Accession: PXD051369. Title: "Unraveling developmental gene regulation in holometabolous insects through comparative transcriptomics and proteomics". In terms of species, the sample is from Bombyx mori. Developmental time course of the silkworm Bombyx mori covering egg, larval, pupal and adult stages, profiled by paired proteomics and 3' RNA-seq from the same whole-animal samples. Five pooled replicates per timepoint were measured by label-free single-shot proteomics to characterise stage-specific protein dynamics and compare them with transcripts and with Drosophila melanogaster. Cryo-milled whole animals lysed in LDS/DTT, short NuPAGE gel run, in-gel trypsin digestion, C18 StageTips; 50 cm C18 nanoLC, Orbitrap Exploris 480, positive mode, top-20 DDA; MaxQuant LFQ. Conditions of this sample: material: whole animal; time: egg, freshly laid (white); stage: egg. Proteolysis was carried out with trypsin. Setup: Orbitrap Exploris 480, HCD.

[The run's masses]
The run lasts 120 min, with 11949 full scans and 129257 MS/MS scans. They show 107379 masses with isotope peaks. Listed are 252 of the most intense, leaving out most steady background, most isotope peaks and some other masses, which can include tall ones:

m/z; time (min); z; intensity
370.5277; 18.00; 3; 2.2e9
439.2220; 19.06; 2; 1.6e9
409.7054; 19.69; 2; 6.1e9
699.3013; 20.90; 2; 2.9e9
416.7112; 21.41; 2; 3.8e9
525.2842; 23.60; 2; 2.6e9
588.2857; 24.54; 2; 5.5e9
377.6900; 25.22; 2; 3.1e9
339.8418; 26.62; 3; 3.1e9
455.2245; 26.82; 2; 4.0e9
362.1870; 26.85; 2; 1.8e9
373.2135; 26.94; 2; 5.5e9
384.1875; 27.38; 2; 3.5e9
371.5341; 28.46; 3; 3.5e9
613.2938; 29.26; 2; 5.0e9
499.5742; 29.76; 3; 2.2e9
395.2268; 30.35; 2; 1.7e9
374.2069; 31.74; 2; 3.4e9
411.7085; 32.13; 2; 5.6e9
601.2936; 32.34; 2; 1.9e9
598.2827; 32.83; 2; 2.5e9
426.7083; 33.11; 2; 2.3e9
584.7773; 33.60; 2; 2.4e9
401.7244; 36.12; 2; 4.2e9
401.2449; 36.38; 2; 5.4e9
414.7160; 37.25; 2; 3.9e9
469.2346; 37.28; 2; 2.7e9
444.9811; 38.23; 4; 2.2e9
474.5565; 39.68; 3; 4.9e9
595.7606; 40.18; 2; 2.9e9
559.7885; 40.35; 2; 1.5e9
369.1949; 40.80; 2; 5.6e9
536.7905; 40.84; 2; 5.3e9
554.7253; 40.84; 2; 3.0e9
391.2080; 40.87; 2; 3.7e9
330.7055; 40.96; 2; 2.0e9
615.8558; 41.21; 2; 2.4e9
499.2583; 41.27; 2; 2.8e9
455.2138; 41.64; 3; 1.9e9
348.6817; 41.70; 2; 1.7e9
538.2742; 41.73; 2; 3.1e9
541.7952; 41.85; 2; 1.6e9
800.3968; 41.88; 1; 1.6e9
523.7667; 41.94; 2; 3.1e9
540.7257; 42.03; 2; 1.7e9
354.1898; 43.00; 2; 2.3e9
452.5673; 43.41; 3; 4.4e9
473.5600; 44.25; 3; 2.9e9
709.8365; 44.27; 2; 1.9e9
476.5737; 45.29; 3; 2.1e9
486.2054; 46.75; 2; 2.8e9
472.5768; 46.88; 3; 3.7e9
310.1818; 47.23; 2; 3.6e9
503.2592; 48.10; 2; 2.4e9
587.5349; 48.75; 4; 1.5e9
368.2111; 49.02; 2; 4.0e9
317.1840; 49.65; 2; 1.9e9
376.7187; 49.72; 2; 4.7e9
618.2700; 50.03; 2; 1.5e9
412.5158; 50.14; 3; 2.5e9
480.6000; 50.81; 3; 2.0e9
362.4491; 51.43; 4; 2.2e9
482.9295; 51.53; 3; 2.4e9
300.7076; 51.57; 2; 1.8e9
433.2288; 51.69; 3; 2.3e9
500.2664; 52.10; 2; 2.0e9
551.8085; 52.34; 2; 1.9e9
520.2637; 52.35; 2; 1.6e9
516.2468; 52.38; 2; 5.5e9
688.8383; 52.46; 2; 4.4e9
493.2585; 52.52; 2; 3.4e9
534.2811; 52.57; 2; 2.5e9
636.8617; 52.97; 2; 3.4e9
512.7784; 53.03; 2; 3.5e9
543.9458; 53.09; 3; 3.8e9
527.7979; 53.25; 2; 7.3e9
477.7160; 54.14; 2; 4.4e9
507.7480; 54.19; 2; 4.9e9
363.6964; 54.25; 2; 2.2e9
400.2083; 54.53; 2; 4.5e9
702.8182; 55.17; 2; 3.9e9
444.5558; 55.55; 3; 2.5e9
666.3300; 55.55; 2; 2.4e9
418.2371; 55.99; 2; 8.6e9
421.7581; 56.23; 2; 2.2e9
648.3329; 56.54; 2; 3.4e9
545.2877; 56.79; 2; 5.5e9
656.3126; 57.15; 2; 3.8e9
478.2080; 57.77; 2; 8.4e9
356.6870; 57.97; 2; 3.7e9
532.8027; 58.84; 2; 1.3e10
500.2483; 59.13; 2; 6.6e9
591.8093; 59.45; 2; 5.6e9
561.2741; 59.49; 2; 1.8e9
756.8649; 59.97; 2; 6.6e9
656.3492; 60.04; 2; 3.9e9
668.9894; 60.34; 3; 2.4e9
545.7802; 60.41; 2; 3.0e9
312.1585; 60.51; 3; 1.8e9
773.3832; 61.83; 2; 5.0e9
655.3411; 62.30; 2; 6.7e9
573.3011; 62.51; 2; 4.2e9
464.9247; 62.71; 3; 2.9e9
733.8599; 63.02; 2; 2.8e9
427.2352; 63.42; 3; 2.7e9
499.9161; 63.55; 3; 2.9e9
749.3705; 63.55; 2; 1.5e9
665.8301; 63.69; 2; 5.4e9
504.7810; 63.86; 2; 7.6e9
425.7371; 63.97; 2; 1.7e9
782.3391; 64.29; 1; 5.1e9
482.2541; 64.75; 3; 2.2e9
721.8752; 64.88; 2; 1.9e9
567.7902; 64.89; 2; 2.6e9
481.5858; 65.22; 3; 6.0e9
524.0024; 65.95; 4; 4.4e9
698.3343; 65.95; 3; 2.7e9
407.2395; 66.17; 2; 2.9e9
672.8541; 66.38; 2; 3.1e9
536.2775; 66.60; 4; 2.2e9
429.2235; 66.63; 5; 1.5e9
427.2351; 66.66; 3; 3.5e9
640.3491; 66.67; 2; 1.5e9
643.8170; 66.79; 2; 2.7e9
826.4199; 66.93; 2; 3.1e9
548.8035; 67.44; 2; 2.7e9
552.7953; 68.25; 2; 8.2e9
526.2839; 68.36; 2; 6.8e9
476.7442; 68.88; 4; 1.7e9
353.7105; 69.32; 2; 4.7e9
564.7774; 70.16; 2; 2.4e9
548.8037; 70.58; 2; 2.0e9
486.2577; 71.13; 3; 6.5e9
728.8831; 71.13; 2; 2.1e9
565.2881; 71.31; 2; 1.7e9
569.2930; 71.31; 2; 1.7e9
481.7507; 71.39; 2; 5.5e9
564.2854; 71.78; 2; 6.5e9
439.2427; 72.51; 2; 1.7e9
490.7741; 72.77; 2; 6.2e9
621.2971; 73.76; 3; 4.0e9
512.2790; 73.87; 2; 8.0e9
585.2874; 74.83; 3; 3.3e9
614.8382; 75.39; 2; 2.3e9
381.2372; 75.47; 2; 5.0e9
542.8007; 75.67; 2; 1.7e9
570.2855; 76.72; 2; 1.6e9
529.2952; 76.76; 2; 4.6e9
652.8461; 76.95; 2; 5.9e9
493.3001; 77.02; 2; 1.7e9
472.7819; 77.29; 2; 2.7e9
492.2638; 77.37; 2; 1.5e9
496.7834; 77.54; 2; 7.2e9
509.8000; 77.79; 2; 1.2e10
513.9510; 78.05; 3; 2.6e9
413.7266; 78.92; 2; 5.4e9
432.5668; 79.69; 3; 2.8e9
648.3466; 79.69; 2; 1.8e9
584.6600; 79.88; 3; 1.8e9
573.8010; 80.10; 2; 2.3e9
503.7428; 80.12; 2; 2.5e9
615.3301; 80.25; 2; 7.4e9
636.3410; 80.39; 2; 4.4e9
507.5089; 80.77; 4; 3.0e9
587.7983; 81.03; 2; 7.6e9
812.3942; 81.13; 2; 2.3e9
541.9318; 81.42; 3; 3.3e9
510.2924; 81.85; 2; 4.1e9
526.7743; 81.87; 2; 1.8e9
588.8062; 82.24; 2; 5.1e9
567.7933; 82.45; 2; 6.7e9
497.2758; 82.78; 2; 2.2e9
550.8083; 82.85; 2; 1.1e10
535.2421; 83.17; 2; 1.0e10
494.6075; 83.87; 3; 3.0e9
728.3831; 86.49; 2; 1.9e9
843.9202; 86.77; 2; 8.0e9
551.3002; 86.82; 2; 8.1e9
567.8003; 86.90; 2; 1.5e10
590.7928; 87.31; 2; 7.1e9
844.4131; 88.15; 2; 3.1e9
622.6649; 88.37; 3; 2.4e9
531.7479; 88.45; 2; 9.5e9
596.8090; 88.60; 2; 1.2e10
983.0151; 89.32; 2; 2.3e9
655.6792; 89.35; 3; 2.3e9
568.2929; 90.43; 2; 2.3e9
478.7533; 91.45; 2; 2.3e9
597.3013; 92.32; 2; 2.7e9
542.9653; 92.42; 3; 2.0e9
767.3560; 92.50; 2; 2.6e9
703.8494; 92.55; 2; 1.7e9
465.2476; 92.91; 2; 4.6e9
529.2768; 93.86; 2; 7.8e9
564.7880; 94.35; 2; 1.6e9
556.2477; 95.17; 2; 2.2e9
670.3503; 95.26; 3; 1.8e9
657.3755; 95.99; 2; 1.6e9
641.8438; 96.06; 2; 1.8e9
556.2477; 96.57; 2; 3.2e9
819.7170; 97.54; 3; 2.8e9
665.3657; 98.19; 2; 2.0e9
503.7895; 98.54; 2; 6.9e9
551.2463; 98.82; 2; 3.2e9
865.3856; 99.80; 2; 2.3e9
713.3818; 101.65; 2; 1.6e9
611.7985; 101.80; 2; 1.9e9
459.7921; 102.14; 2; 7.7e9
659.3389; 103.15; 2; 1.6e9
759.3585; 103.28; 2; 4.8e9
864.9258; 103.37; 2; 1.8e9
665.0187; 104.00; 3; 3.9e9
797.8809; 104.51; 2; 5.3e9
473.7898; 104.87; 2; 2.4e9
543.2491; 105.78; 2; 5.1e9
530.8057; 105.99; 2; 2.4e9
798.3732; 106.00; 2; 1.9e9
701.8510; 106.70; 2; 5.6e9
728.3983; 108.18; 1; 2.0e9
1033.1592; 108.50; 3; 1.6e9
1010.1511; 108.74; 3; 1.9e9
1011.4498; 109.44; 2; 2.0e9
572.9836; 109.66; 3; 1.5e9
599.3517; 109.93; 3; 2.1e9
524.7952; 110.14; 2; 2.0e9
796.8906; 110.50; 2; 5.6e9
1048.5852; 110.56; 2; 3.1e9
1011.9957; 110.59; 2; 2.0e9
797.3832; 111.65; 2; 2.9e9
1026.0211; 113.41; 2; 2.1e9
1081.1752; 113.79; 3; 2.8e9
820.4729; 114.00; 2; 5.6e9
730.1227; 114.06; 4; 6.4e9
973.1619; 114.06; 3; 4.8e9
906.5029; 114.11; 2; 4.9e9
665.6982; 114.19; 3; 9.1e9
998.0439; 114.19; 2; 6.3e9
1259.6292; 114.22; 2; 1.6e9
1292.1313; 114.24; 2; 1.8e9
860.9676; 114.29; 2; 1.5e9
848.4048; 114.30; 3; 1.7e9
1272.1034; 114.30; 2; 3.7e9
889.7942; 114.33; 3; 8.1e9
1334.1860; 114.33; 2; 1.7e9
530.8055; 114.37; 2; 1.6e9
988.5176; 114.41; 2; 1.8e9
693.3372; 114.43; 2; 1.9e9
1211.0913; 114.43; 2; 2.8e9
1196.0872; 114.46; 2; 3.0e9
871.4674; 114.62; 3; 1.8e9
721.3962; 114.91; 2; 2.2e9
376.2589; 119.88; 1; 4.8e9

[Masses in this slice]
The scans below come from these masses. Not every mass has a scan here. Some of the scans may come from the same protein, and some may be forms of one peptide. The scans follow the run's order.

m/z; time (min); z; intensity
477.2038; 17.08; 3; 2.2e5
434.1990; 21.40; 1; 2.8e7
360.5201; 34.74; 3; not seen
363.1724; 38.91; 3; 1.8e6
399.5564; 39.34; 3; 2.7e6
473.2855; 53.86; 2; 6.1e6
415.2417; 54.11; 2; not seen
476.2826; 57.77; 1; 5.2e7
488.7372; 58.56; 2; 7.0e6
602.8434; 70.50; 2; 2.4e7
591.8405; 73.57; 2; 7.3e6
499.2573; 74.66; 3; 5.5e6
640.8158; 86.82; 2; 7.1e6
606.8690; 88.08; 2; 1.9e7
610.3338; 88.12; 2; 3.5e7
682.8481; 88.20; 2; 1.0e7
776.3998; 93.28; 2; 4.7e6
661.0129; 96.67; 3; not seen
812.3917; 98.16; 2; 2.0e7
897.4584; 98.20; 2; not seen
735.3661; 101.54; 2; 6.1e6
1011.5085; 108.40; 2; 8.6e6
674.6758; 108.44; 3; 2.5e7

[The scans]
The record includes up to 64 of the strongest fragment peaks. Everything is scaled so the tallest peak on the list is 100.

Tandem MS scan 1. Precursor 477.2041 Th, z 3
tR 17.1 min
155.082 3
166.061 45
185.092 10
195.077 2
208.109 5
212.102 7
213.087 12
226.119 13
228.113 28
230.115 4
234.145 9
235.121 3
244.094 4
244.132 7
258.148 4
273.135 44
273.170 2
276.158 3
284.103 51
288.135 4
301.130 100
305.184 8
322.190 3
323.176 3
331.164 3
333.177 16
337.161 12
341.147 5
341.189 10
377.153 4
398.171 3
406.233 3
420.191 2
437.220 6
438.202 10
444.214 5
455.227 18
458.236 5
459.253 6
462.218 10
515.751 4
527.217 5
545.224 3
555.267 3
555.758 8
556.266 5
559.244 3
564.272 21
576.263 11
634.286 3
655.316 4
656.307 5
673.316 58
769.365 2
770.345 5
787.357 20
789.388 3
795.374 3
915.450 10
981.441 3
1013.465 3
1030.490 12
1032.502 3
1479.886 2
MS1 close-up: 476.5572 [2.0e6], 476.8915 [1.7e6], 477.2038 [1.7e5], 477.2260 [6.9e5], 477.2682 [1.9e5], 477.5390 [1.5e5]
Potential peptides: unidentified
Several fragments fit a peptide of similar m/z: YHPDKNPNEGEK/3 at m/z 476.56, with y2 276.158, b2 301.130, y3 333.177, y4 462.218, y5 576.263, y6 673.316, y7 787.357, y8 915.450

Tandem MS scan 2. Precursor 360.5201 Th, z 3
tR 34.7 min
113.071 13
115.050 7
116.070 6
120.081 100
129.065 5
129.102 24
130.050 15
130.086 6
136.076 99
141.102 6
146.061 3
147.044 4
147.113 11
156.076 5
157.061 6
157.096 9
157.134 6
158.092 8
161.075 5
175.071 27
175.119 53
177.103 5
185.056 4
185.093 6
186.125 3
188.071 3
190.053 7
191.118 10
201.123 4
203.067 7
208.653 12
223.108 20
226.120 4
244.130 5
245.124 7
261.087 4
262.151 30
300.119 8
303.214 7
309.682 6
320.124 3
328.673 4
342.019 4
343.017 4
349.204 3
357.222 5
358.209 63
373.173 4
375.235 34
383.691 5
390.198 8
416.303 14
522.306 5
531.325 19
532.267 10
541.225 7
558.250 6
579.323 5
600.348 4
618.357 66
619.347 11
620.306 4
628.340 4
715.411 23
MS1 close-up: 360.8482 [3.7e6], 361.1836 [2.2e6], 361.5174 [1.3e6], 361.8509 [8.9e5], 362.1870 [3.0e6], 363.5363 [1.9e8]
Potential peptides:
#1 KDEQGFISR: firm
Peak annotations:
immonium F: 120.081
y1-NH3: 158.092
y1: 175.119
b2-H2O: 226.120
b2: 244.130
y2-NH3: 245.124
y2: 262.151
y3-H2O: 357.222
y3-NH3: 358.209
b3: 373.173
y3: 375.235
y4: 522.306
b5-NH3: 541.225
b5: 558.250
y5: 579.323

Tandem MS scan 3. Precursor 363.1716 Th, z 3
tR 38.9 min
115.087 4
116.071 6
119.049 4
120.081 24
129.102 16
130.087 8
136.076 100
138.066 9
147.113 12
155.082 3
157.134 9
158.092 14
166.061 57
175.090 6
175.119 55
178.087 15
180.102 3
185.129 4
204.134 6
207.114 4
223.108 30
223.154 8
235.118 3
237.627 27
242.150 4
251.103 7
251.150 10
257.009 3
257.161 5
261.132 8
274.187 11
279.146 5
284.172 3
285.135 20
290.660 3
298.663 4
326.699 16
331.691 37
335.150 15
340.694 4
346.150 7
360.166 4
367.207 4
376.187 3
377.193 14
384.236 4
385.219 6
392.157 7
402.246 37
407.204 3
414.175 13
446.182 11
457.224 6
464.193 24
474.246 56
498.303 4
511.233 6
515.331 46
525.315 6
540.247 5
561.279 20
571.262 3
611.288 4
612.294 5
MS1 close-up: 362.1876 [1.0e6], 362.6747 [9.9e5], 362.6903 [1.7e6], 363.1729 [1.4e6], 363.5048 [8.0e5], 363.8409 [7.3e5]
Potential peptides:
#1 FHEPIEC[Carbamidomethyl]R: firm
Peak annotations:
immonium F: 120.081
y1-NH3: 158.092
y1: 175.119
b2: 285.135
y2: 335.150
b3: 414.175
y3-H2O: 446.182
y3: 464.193
b4: 511.233

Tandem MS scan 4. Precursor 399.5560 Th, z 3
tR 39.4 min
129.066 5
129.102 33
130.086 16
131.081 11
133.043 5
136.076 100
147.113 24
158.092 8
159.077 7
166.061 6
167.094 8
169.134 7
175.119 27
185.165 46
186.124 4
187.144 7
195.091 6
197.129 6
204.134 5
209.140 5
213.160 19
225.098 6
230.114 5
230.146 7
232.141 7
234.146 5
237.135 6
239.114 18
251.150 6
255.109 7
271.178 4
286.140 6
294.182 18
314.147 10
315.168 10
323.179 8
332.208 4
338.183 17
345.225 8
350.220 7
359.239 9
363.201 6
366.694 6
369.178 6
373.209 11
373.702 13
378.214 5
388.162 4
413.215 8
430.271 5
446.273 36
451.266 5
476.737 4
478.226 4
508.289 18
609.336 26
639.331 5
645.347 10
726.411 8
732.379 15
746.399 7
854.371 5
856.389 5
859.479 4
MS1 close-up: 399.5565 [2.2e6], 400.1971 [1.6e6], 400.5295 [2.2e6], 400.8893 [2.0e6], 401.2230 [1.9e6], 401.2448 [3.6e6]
Potential peptides:
#1 THVLHYSALR: firm
Peak annotations:
immonium Y: 136.076
y1-NH3: 158.092
y1: 175.119
b2: 239.114
y2-NH3: 271.178
b3: 338.183
int. HVL: 350.220
y3: 359.239
y6++: 373.702
int. HYS: 388.162
y4: 446.273
b4: 451.266
y5: 609.336
y6: 746.399
y7: 859.479
Further peaks fit a co-eluting peptide: ASSGYSHYIGR/3 at m/z 399.86, with b2 159.077, y2 232.141, y3 345.225, y4 508.289, y5 645.347, y6 732.379

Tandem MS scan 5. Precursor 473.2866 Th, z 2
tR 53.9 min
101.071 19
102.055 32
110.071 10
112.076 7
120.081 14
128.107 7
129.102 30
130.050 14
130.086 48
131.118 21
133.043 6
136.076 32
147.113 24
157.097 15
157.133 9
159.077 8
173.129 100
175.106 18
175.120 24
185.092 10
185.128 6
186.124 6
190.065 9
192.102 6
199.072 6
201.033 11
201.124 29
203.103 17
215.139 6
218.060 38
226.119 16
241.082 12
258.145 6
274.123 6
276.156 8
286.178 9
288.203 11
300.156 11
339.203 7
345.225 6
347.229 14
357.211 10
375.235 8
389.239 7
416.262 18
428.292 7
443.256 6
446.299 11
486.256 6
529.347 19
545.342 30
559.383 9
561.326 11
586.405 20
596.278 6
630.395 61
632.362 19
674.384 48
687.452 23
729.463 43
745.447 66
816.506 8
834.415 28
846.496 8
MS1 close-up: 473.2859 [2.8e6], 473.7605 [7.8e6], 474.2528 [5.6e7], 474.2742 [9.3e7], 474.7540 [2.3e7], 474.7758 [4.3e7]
Potential peptides:
#1 TVIATAIEK: firm
Peak annotations:
immonium E: 102.055
y1-H2O: 129.102
y1-NH3: 130.086
y1: 147.113
a2: 173.129
b2: 201.124
y2-H2O: 258.145
y2: 276.156
int. IAT: 286.178
int. IATA: 357.211
y3: 389.239
y5: 561.326
y6: 632.362
y7: 745.447
Further peaks fit a co-eluting peptide: TTGEIVSIK/2 at m/z 474.27, with b2 203.103, y3 347.229, y4 446.299, y5 559.383, y8 846.496

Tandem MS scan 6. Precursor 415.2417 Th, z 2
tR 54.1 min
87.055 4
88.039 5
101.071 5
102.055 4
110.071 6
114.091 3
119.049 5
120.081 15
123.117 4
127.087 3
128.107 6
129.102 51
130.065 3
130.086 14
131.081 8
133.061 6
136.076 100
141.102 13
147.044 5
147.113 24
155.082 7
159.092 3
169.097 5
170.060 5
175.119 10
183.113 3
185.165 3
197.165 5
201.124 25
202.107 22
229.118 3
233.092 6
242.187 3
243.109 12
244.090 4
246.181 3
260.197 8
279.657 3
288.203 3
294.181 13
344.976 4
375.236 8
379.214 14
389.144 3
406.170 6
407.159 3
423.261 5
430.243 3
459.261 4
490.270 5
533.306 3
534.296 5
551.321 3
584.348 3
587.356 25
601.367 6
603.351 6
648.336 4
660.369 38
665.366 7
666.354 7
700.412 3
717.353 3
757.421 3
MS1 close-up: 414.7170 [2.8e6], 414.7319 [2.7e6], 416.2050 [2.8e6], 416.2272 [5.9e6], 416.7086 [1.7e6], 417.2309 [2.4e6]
Potential peptides: no peptide assigned

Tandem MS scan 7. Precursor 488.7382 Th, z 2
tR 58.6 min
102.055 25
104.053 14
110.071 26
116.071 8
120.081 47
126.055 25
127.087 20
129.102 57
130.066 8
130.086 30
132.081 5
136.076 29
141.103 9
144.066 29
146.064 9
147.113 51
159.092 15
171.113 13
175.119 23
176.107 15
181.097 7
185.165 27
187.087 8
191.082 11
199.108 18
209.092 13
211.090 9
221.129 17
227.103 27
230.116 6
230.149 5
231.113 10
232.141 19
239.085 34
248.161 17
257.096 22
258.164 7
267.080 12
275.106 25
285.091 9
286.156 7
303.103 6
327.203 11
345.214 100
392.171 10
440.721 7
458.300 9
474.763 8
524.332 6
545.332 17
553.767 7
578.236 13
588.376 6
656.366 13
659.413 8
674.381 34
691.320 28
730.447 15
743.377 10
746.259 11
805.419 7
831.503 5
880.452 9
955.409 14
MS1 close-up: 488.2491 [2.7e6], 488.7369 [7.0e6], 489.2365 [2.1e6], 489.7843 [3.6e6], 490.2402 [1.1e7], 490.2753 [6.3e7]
Potential peptides:
#1 VWLADC[Carbamidomethyl]GR: good
Peak annotations:
immonium W: 159.092
y1: 175.119
y2: 232.141
b2: 286.156
y3: 392.171
y5: 578.236
y6: 691.320

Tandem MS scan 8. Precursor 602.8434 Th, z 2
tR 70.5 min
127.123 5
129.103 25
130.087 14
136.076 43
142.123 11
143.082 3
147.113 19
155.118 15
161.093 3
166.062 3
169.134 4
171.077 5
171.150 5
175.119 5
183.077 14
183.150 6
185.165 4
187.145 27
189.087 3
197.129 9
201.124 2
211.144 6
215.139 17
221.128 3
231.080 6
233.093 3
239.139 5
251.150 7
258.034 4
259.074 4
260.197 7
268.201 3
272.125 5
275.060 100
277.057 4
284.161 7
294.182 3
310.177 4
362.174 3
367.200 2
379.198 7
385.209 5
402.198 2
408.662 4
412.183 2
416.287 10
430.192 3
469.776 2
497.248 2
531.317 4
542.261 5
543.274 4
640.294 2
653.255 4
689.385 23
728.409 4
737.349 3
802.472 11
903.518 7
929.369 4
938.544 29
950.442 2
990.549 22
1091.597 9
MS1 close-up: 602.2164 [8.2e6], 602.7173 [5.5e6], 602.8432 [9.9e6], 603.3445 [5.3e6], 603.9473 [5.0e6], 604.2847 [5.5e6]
Potential peptides:
#1 ITSTLSADGVLK: firm
Peak annotations:
y1-H2O: 129.103
y1-NH3: 130.087
y1: 147.113
a2: 187.145
b2-H2O: 197.129
b2: 215.139
y2: 260.197
int. DGV: 272.125
b3-H2O: 284.161
b4-H2O: 385.209
y4: 416.287
y5: 531.317
y7: 689.385
y8: 802.472
y9: 903.518
y10: 990.549
y11: 1091.597

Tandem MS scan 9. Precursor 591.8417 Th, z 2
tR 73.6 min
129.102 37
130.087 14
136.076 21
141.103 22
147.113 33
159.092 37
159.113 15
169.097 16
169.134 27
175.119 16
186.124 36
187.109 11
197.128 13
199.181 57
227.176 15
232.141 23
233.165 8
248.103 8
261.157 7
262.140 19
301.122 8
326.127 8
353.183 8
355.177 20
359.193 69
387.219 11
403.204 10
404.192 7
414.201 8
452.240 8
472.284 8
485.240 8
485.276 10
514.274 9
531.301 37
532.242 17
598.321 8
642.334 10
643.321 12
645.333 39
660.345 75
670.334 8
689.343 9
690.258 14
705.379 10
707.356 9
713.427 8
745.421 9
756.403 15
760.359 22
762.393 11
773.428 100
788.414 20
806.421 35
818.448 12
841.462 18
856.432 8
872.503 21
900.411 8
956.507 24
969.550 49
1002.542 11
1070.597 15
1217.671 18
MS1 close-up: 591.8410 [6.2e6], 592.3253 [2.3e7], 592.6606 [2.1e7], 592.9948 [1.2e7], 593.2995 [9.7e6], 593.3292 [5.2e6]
Potential peptides:
#1 IIDQGLAIPDK: firm
Peak annotations:
y1-H2O: 129.102
y1-NH3: 130.087
y1: 147.113
a2: 199.181
b2: 227.176
y2: 262.140
y3: 359.193
int. IDQG: 414.201
y7: 713.427
y9: 956.507

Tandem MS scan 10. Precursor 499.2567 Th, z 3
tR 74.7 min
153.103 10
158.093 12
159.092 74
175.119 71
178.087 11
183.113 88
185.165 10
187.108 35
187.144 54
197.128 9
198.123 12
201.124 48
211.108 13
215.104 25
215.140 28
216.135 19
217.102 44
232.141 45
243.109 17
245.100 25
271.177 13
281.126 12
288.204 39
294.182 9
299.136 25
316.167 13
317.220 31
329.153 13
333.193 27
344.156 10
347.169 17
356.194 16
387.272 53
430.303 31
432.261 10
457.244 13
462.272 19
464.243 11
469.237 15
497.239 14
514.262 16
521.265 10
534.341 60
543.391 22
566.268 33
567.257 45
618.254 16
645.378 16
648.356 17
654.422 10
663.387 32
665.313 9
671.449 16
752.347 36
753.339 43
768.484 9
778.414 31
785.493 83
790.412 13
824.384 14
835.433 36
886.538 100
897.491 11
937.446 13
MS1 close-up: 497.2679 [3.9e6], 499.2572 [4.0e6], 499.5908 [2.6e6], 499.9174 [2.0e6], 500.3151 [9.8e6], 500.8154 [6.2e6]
Potential peptides:
#1 SKPSNFGDEFVLR: firm
Peak annotations:
y1-NH3: 158.093
y1: 175.119
b2-H2O: 198.123
b2: 216.135
y2-NH3: 271.177
int. PSN-H2O: 281.126
y2: 288.204
int. PSN: 299.136
y3: 387.272
b5-NH3: 497.239
b5: 514.262
y4: 534.341
int. PSNFGD: 618.254
y5-H2O: 645.378
y5: 663.387
y6: 778.414
y7: 835.433

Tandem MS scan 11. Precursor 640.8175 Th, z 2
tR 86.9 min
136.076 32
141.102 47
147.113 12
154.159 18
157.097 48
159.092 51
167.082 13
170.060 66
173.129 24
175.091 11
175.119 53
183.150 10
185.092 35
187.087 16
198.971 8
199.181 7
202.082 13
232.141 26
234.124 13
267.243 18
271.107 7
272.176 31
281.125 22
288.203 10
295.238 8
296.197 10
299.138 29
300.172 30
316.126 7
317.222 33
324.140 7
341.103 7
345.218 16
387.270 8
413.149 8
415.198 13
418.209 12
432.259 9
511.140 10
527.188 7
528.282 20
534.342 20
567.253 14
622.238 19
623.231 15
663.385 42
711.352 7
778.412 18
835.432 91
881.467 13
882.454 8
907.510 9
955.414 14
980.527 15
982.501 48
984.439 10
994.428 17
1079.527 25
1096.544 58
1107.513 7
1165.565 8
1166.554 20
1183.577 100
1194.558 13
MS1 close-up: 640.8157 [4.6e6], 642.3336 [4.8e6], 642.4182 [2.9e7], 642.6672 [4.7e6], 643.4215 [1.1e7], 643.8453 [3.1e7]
Compared with scan 10, the neutral mass is about 215.13 Da lighter. The peaks in common include that scan's y1, y2, y3, y4, y5, y6 and y7. Moved by the same mass: that scan's b5 to 299.138 (b3 here).
Potential peptides:
#1 PSNFGDEFVLR: firm
Peak annotations:
a2: 157.097
b2-H2O: 167.082
y1: 175.119
b2: 185.092
int. SN: 202.082
b3-H2O: 281.125
y2: 288.203
b3: 299.138
y3: 387.270
y4: 534.342
y5: 663.385
y6: 778.412
y7: 835.432
y8: 982.501
y9-NH3: 1079.527
y9: 1096.544
y10-H2O: 1165.565
y10-NH3: 1166.554
y10: 1183.577

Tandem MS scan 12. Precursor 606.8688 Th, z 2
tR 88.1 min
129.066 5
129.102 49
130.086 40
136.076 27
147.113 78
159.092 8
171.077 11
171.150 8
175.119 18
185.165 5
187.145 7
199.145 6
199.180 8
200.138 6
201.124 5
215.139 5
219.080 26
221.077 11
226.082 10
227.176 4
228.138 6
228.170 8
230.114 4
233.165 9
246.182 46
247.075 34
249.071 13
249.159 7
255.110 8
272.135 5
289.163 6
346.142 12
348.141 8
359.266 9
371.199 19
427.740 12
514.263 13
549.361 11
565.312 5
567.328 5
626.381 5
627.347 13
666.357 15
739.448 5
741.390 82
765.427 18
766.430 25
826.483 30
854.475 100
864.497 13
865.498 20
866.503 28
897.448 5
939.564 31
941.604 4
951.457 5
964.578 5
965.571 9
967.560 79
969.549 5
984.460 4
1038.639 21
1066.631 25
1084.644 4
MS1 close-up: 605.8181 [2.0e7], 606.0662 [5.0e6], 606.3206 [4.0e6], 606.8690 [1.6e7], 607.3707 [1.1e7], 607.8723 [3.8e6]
Potential peptides:
#1 DRLEINLLVK: firm
Peak annotations:
y1-H2O: 129.102
y1-NH3: 130.086
y1: 147.113
int. LL-CO: 199.180
int. LL: 227.176
y2-H2O: 228.170
y2: 246.182
b2-NH3: 255.110
b2: 272.135
y3: 359.266
b6++: 371.199
b7++: 427.740
b4: 514.263
y9++: 549.361
b5: 627.347
b6: 741.390
a7: 826.483
b7: 854.475
a8: 939.564
y8: 941.604
b8: 967.560
a9: 1038.639
b9: 1066.631

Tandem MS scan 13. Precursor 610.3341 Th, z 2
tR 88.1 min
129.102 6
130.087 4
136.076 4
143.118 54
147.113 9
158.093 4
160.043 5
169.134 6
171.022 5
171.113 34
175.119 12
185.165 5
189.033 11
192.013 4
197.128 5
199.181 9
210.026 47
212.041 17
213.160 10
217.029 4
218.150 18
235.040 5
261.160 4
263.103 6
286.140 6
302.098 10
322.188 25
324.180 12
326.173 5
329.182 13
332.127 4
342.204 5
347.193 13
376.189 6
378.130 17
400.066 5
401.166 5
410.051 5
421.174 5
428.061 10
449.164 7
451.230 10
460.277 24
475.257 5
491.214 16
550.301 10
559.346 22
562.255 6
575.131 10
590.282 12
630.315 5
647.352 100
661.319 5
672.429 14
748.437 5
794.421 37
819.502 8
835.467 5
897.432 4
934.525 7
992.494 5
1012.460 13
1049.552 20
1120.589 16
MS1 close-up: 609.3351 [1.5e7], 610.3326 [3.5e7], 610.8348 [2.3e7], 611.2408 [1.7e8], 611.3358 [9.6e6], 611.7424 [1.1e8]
Potential peptides:
#1 VADDFIVIEAK: firm
Peak annotations:
y1-H2O: 129.102
y1-NH3: 130.087
a2: 143.118
y1: 147.113
b2: 171.113
y2: 218.150
b3: 286.140
int. ADD: 302.098
y3-H2O: 329.182
int. VIE: 342.204
y3: 347.193
int. DFI: 376.189
int. DDF: 378.130
b4: 401.166
int. ADDF: 449.164
y4: 460.277
int. DFIV: 475.257
int. DDFI: 491.214
y5: 559.346
b6: 661.319
y6: 672.429
y7: 819.502
y8: 934.525
y9: 1049.552
y10: 1120.589

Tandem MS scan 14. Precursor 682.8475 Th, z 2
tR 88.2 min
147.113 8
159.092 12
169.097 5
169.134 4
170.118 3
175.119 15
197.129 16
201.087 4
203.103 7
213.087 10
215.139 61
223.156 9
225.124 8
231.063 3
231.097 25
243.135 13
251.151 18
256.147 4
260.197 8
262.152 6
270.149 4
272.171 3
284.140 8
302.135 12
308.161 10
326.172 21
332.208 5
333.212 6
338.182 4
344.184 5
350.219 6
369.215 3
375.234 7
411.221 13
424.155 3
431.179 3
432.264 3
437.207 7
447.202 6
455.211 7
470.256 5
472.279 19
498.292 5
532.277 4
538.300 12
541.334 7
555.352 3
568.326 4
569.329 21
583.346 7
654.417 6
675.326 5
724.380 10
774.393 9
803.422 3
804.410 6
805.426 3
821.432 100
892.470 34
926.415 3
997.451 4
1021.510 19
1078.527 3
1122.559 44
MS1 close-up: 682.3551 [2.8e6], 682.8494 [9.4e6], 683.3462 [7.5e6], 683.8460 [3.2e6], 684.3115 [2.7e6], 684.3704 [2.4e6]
Potential peptides:
#1 EITEAPWYLSR: firm
Peak annotations:
immonium W: 159.092
int. AP: 169.097
y1: 175.119
int. EA: 201.087
int. TE-CO: 203.103
int. TE-H2O: 213.087
a2: 215.139
b2-H2O: 225.124
int. TE: 231.097
b2: 243.135
int. PW-CO: 256.147
y2: 262.152
int. PW: 284.140
int. TEA: 302.135
b3-H2O: 326.172
b3: 344.184
y3: 375.234
y6++: 411.221
int. PWY: 447.202
b4-H2O: 455.211
y4: 538.300
y5: 724.380
y6-H2O: 803.422
y6-NH3: 804.410
y6: 821.432
y7: 892.470
y8: 1021.510
y9: 1122.559

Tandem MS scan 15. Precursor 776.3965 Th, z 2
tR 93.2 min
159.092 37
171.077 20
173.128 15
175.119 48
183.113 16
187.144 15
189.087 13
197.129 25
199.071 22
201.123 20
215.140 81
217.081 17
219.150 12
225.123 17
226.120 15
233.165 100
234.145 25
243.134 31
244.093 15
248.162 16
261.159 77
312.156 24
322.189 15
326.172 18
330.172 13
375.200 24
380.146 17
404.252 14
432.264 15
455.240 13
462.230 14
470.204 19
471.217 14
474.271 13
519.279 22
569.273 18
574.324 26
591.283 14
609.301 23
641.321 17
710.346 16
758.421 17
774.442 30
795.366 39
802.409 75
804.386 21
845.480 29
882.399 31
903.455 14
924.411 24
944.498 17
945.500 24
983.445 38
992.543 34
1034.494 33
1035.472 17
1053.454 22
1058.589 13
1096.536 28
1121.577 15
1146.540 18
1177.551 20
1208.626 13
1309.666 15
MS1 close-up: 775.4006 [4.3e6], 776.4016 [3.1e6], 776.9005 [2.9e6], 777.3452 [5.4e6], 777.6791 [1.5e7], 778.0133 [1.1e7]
Potential peptides:
#1 ELTSEFASIGDAAIK: firm
Peak annotations:
a2: 215.140
b2-H2O: 225.123
b2: 243.134
b3-H2O: 326.172
y6: 574.324
y8: 774.442
y9: 845.480
y10: 992.543
y11: 1121.577
y12: 1208.626
y13: 1309.666
Further peaks fit a co-eluting peptide: AFVHWYVGEGMEEGEFSEAR/3 at m/z 777.34, with y1 175.119, y3 375.200, b4 455.240, y4 462.230, y5 609.301, b5 641.321, y7 795.366, b6 804.386, b7 903.455, y8 924.411, y9 1053.454, b10 1146.540

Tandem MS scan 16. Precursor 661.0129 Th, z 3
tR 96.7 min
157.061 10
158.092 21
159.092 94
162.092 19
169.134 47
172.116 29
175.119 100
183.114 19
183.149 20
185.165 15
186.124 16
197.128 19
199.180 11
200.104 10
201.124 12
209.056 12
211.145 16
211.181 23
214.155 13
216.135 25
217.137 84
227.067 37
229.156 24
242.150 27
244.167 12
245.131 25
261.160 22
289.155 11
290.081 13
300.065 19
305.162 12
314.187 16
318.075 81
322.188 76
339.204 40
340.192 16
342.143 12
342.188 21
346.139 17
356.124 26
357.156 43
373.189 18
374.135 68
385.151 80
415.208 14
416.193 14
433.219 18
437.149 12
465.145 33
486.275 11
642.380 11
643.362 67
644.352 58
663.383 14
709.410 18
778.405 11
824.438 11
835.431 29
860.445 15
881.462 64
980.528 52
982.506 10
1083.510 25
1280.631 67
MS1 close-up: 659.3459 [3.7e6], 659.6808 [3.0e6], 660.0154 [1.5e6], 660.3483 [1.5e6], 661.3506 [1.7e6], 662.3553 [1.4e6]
Relative to scan 10, the neutral mass is about 485.27 Da heavier. Recurring here: scan 10's y1, y5, y6 and y7.
Potential peptides:
#1 MLQLSKPSNFGDEFVLR: firm
Peak annotations:
y1-NH3: 158.092
y1: 175.119
a2: 217.137
b2: 245.131
b3: 373.189
b4: 486.275
y5: 663.383
y6: 778.405
y7: 835.431
y15-NH3++: 860.445
y8: 982.506
y11: 1280.631

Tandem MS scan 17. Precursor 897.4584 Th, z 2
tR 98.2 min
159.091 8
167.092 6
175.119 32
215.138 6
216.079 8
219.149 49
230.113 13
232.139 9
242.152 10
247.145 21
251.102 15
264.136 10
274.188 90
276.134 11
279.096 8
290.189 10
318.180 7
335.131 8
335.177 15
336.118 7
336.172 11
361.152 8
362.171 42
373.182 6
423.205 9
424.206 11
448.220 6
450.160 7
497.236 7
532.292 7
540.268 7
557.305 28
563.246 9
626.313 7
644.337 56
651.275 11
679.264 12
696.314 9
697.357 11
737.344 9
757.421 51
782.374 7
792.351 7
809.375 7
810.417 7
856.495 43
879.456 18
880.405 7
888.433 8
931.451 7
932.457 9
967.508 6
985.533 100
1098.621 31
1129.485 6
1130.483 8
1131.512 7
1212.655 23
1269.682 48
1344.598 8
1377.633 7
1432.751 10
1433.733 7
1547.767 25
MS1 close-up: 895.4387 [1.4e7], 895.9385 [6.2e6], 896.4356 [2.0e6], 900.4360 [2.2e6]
Potential peptides:
#1 FVDYGNIEVISPADVR: firm
Peak annotations:
y1: 175.119
a2: 219.149
b2: 247.145
int. DY-CO: 251.102
y2: 274.188
int. DY: 279.096
int. DYG: 336.118
b3: 362.171
int. YGNI: 448.220
int. DYGN: 450.160
y5: 557.305
y6: 644.337
y7: 757.421
b7-NH3: 792.351
y8: 856.495
y9: 985.533
y10: 1098.621
y11: 1212.655
y12: 1269.682
y13: 1432.751
y14: 1547.767

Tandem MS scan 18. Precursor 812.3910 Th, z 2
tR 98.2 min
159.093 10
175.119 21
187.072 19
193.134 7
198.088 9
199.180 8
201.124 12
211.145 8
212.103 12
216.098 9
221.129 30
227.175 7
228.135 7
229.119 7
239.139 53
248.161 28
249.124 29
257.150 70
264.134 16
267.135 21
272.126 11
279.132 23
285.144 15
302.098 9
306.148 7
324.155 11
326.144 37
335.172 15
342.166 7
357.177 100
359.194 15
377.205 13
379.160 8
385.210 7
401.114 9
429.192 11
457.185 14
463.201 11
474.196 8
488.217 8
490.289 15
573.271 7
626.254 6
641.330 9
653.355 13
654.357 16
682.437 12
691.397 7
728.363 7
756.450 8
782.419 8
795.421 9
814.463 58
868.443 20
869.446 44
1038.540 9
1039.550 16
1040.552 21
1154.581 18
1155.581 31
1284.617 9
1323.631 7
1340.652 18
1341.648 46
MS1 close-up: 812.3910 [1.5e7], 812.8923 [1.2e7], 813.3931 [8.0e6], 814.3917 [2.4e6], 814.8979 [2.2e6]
Potential peptides: none found

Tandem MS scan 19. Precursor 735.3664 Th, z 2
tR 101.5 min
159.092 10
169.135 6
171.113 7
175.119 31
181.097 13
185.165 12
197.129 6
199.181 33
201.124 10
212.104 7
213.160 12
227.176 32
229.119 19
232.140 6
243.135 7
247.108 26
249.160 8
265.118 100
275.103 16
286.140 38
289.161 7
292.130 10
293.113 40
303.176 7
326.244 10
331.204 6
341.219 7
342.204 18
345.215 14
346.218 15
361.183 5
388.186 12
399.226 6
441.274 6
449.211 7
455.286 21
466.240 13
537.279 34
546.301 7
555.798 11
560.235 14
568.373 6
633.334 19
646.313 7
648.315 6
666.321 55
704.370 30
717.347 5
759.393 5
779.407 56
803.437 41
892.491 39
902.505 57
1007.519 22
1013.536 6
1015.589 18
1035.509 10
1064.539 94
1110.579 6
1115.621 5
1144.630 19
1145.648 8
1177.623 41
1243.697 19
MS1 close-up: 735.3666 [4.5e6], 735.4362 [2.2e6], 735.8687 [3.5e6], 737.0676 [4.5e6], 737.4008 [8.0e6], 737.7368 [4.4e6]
Potential peptides:
#1 EYLGDLLEAYQR: firm
Peak annotations:
int. LG: 171.113
y1: 175.119
int. DL-CO: 201.124
int. DL: 229.119
int. LE: 243.135
a2: 265.118
b2-H2O: 275.103
int. LGD: 286.140
int. YQ: 292.130
b2: 293.113
y2: 303.176
int. DLL: 342.204
b3-H2O: 388.186
int. LGDL: 399.226
y3-NH3: 449.211
y3: 466.240
y4: 537.279
b5-H2O: 560.235
y5-H2O: 648.315
y5: 666.321
y6: 779.407
y7: 892.491
y8: 1007.519
y9: 1064.539
y10: 1177.623
Further peaks fit a co-eluting peptide: LIVEIVVASSQVGR/2 at m/z 735.44, with b2 227.176, y2 232.140, b3 326.244, b4 455.286, y5 546.301, b5 568.373, y6 633.334, y7 704.370, y8 803.437, y9 902.505, y10 1015.589, y11 1144.630, y12 1243.697

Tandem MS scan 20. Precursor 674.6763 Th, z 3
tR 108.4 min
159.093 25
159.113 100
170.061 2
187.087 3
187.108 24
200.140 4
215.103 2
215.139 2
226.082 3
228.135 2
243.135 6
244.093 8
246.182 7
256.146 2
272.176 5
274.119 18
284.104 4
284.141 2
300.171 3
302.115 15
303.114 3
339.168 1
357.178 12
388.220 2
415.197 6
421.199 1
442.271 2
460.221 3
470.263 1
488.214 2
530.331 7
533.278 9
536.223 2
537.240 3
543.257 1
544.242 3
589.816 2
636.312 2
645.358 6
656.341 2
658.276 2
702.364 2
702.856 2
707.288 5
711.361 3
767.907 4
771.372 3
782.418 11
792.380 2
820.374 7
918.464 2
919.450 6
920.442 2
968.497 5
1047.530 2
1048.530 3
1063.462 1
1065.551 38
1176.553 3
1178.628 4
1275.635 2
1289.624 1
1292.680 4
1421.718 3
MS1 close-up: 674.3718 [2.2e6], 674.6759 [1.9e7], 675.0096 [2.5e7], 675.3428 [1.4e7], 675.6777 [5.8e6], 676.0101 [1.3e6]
Potential peptides:
#1 SVDWLENLPWHDGNIVK: firm
Peak annotations:
immonium W: 159.093
a2: 159.113
b2: 187.108
int. NL-CO: 200.140
int. VD: 215.103
int. LE-CO: 215.139
int. EN-H2O: 226.082
int. NL: 228.135
int. LE: 243.135
int. EN: 244.093
y2: 246.182
int. PW-CO: 256.146
int. WL-CO: 272.176
int. DW-CO: 274.119
int. PW: 284.141
int. WL: 300.171
int. DW: 302.115
int. LEN-H2O: 339.168
int. LEN: 357.178
int. DWL: 415.197
int. PWH: 421.199
a4: 460.221
int. LENL: 470.263
b4: 488.214
y5: 530.331
y9++: 533.278
int. PWHD: 536.223
int. WLEN: 543.257
int. DWLE: 544.242
y10++: 589.816
y6: 645.358
y12-H2O++: 702.364
y12-NH3++: 702.856
int. PWHDGN: 707.288
y12++: 711.361
y13++: 767.907
y7: 782.418
y15++: 918.464
y8: 968.497
y9-H2O: 1047.530
y9-NH3: 1048.530
y9: 1065.551
y10: 1178.628
y11: 1292.680
y12: 1421.718

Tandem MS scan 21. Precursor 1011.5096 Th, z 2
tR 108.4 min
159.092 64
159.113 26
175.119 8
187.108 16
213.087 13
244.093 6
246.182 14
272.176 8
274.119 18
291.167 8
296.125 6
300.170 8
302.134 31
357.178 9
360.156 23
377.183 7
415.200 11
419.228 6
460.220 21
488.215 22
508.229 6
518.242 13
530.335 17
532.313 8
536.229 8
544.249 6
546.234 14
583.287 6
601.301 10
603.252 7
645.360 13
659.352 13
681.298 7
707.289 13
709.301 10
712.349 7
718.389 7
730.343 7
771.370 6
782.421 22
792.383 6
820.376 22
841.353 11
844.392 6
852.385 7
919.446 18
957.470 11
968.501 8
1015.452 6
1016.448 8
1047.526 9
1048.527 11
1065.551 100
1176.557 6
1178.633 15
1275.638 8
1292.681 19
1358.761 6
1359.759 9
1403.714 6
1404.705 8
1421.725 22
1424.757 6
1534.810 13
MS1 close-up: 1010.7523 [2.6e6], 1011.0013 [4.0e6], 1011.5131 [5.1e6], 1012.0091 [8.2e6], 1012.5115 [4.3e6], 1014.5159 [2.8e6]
Same neutral mass as scan 20, at another charge and at about the same time. Shared peaks include that scan's y5, y6, y7, y8, y9, y10, y11 and y12.
Potential peptides:
#1 SVDWLENLPWHDGNIVK: firm
Peak annotations:
immonium W: 159.092
a2: 159.113
b2: 187.108
int. EN: 244.093
y2: 246.182
int. WL-CO: 272.176
int. WL: 300.170
b3: 302.134
int. LEN: 357.178
int. DWL: 415.200
a4: 460.220
b4: 488.215
y5: 530.335
int. PWHD: 536.229
b5-H2O: 583.287
b5: 601.301
y6: 645.360
int. PWHDGN: 707.289
b6: 730.343
y7: 782.421
b7: 844.392
b8: 957.470
y8: 968.501
y9-H2O: 1047.526
y9-NH3: 1048.527
y9: 1065.551
y10: 1178.633
y11-NH3: 1275.638
y11: 1292.681
y12-H2O: 1403.714
y12-NH3: 1404.705
y12: 1421.725
y13: 1534.810

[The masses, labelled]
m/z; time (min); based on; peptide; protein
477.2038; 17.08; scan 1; unknown; -
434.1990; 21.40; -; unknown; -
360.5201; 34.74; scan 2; KDEQGFISR; SHSP domain-containing protein (A0A8R2M8U1)
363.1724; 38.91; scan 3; FHEPIEC[Carbamidomethyl]R; RING finger protein 17 (A0A8R2AQT8)
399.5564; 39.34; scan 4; THVLHYSALR; RING finger protein 17 (A0A8R2AQT8)
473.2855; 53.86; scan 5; TVIATAIEK; RING finger protein 17 (A0A8R2AQT8)
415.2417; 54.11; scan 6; unknown; -
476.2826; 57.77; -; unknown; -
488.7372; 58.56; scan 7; VWLADC[Carbamidomethyl]GR; RING finger protein 17 (A0A8R2AQT8)
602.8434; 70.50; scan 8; ITSTLSADGVLK; SHSP domain-containing protein (A0A8R2M8U1)
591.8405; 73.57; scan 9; IIDQGLAIPDK; RING finger protein 17 (A0A8R2AQT8)
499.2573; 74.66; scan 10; SKPSNFGDEFVLR; SHSP domain-containing protein (A0A8R2M8U1)
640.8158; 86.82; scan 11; PSNFGDEFVLR; SHSP domain-containing protein (A0A8R2M8U1)
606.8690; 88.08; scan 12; DRLEINLLVK; SHSP domain-containing protein (A0A8R2M8U1)
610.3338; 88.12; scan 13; VADDFIVIEAK; SHSP domain-containing protein (A0A8R2M8U1)
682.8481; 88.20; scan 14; EITEAPWYLSR; RING finger protein 17 (A0A8R2AQT8)
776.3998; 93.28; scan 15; ELTSEFASIGDAAIK; RING finger protein 17 (A0A8R2AQT8)
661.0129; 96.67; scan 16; MLQLSKPSNFGDEFVLR; SHSP domain-containing protein (A0A8R2M8U1)
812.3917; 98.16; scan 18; unknown; -
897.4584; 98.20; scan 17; FVDYGNIEVISPADVR; RING finger protein 17 (A0A8R2AQT8)
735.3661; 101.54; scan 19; EYLGDLLEAYQR; RING finger protein 17 (A0A8R2AQT8)
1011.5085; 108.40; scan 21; SVDWLENLPWHDGNIVK; SHSP domain-containing protein (A0A8R2M8U1)
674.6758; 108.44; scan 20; SVDWLENLPWHDGNIVK; SHSP domain-containing protein (A0A8R2M8U1)

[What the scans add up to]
- Scans 2, 8, 10, 11, 12, 13, 16, 20 and 21: 8 peptides of SHSP domain-containing protein (A0A8R2M8U1). These scans cover residues 1-34, 38-47, 58-68, 73-81 and 98-109 of its 138 residues.
- Scans 3, 4, 5, 7, 9, 14, 15, 17 and 19: 9 peptides of RING finger protein 17 (A0A8R2AQT8). These scans cover residues 53-60, 318-326, 357-367, 806-823, 1067-1081, 1101-1112, 1155-1165 and 1596-1611 of its 1700 residues.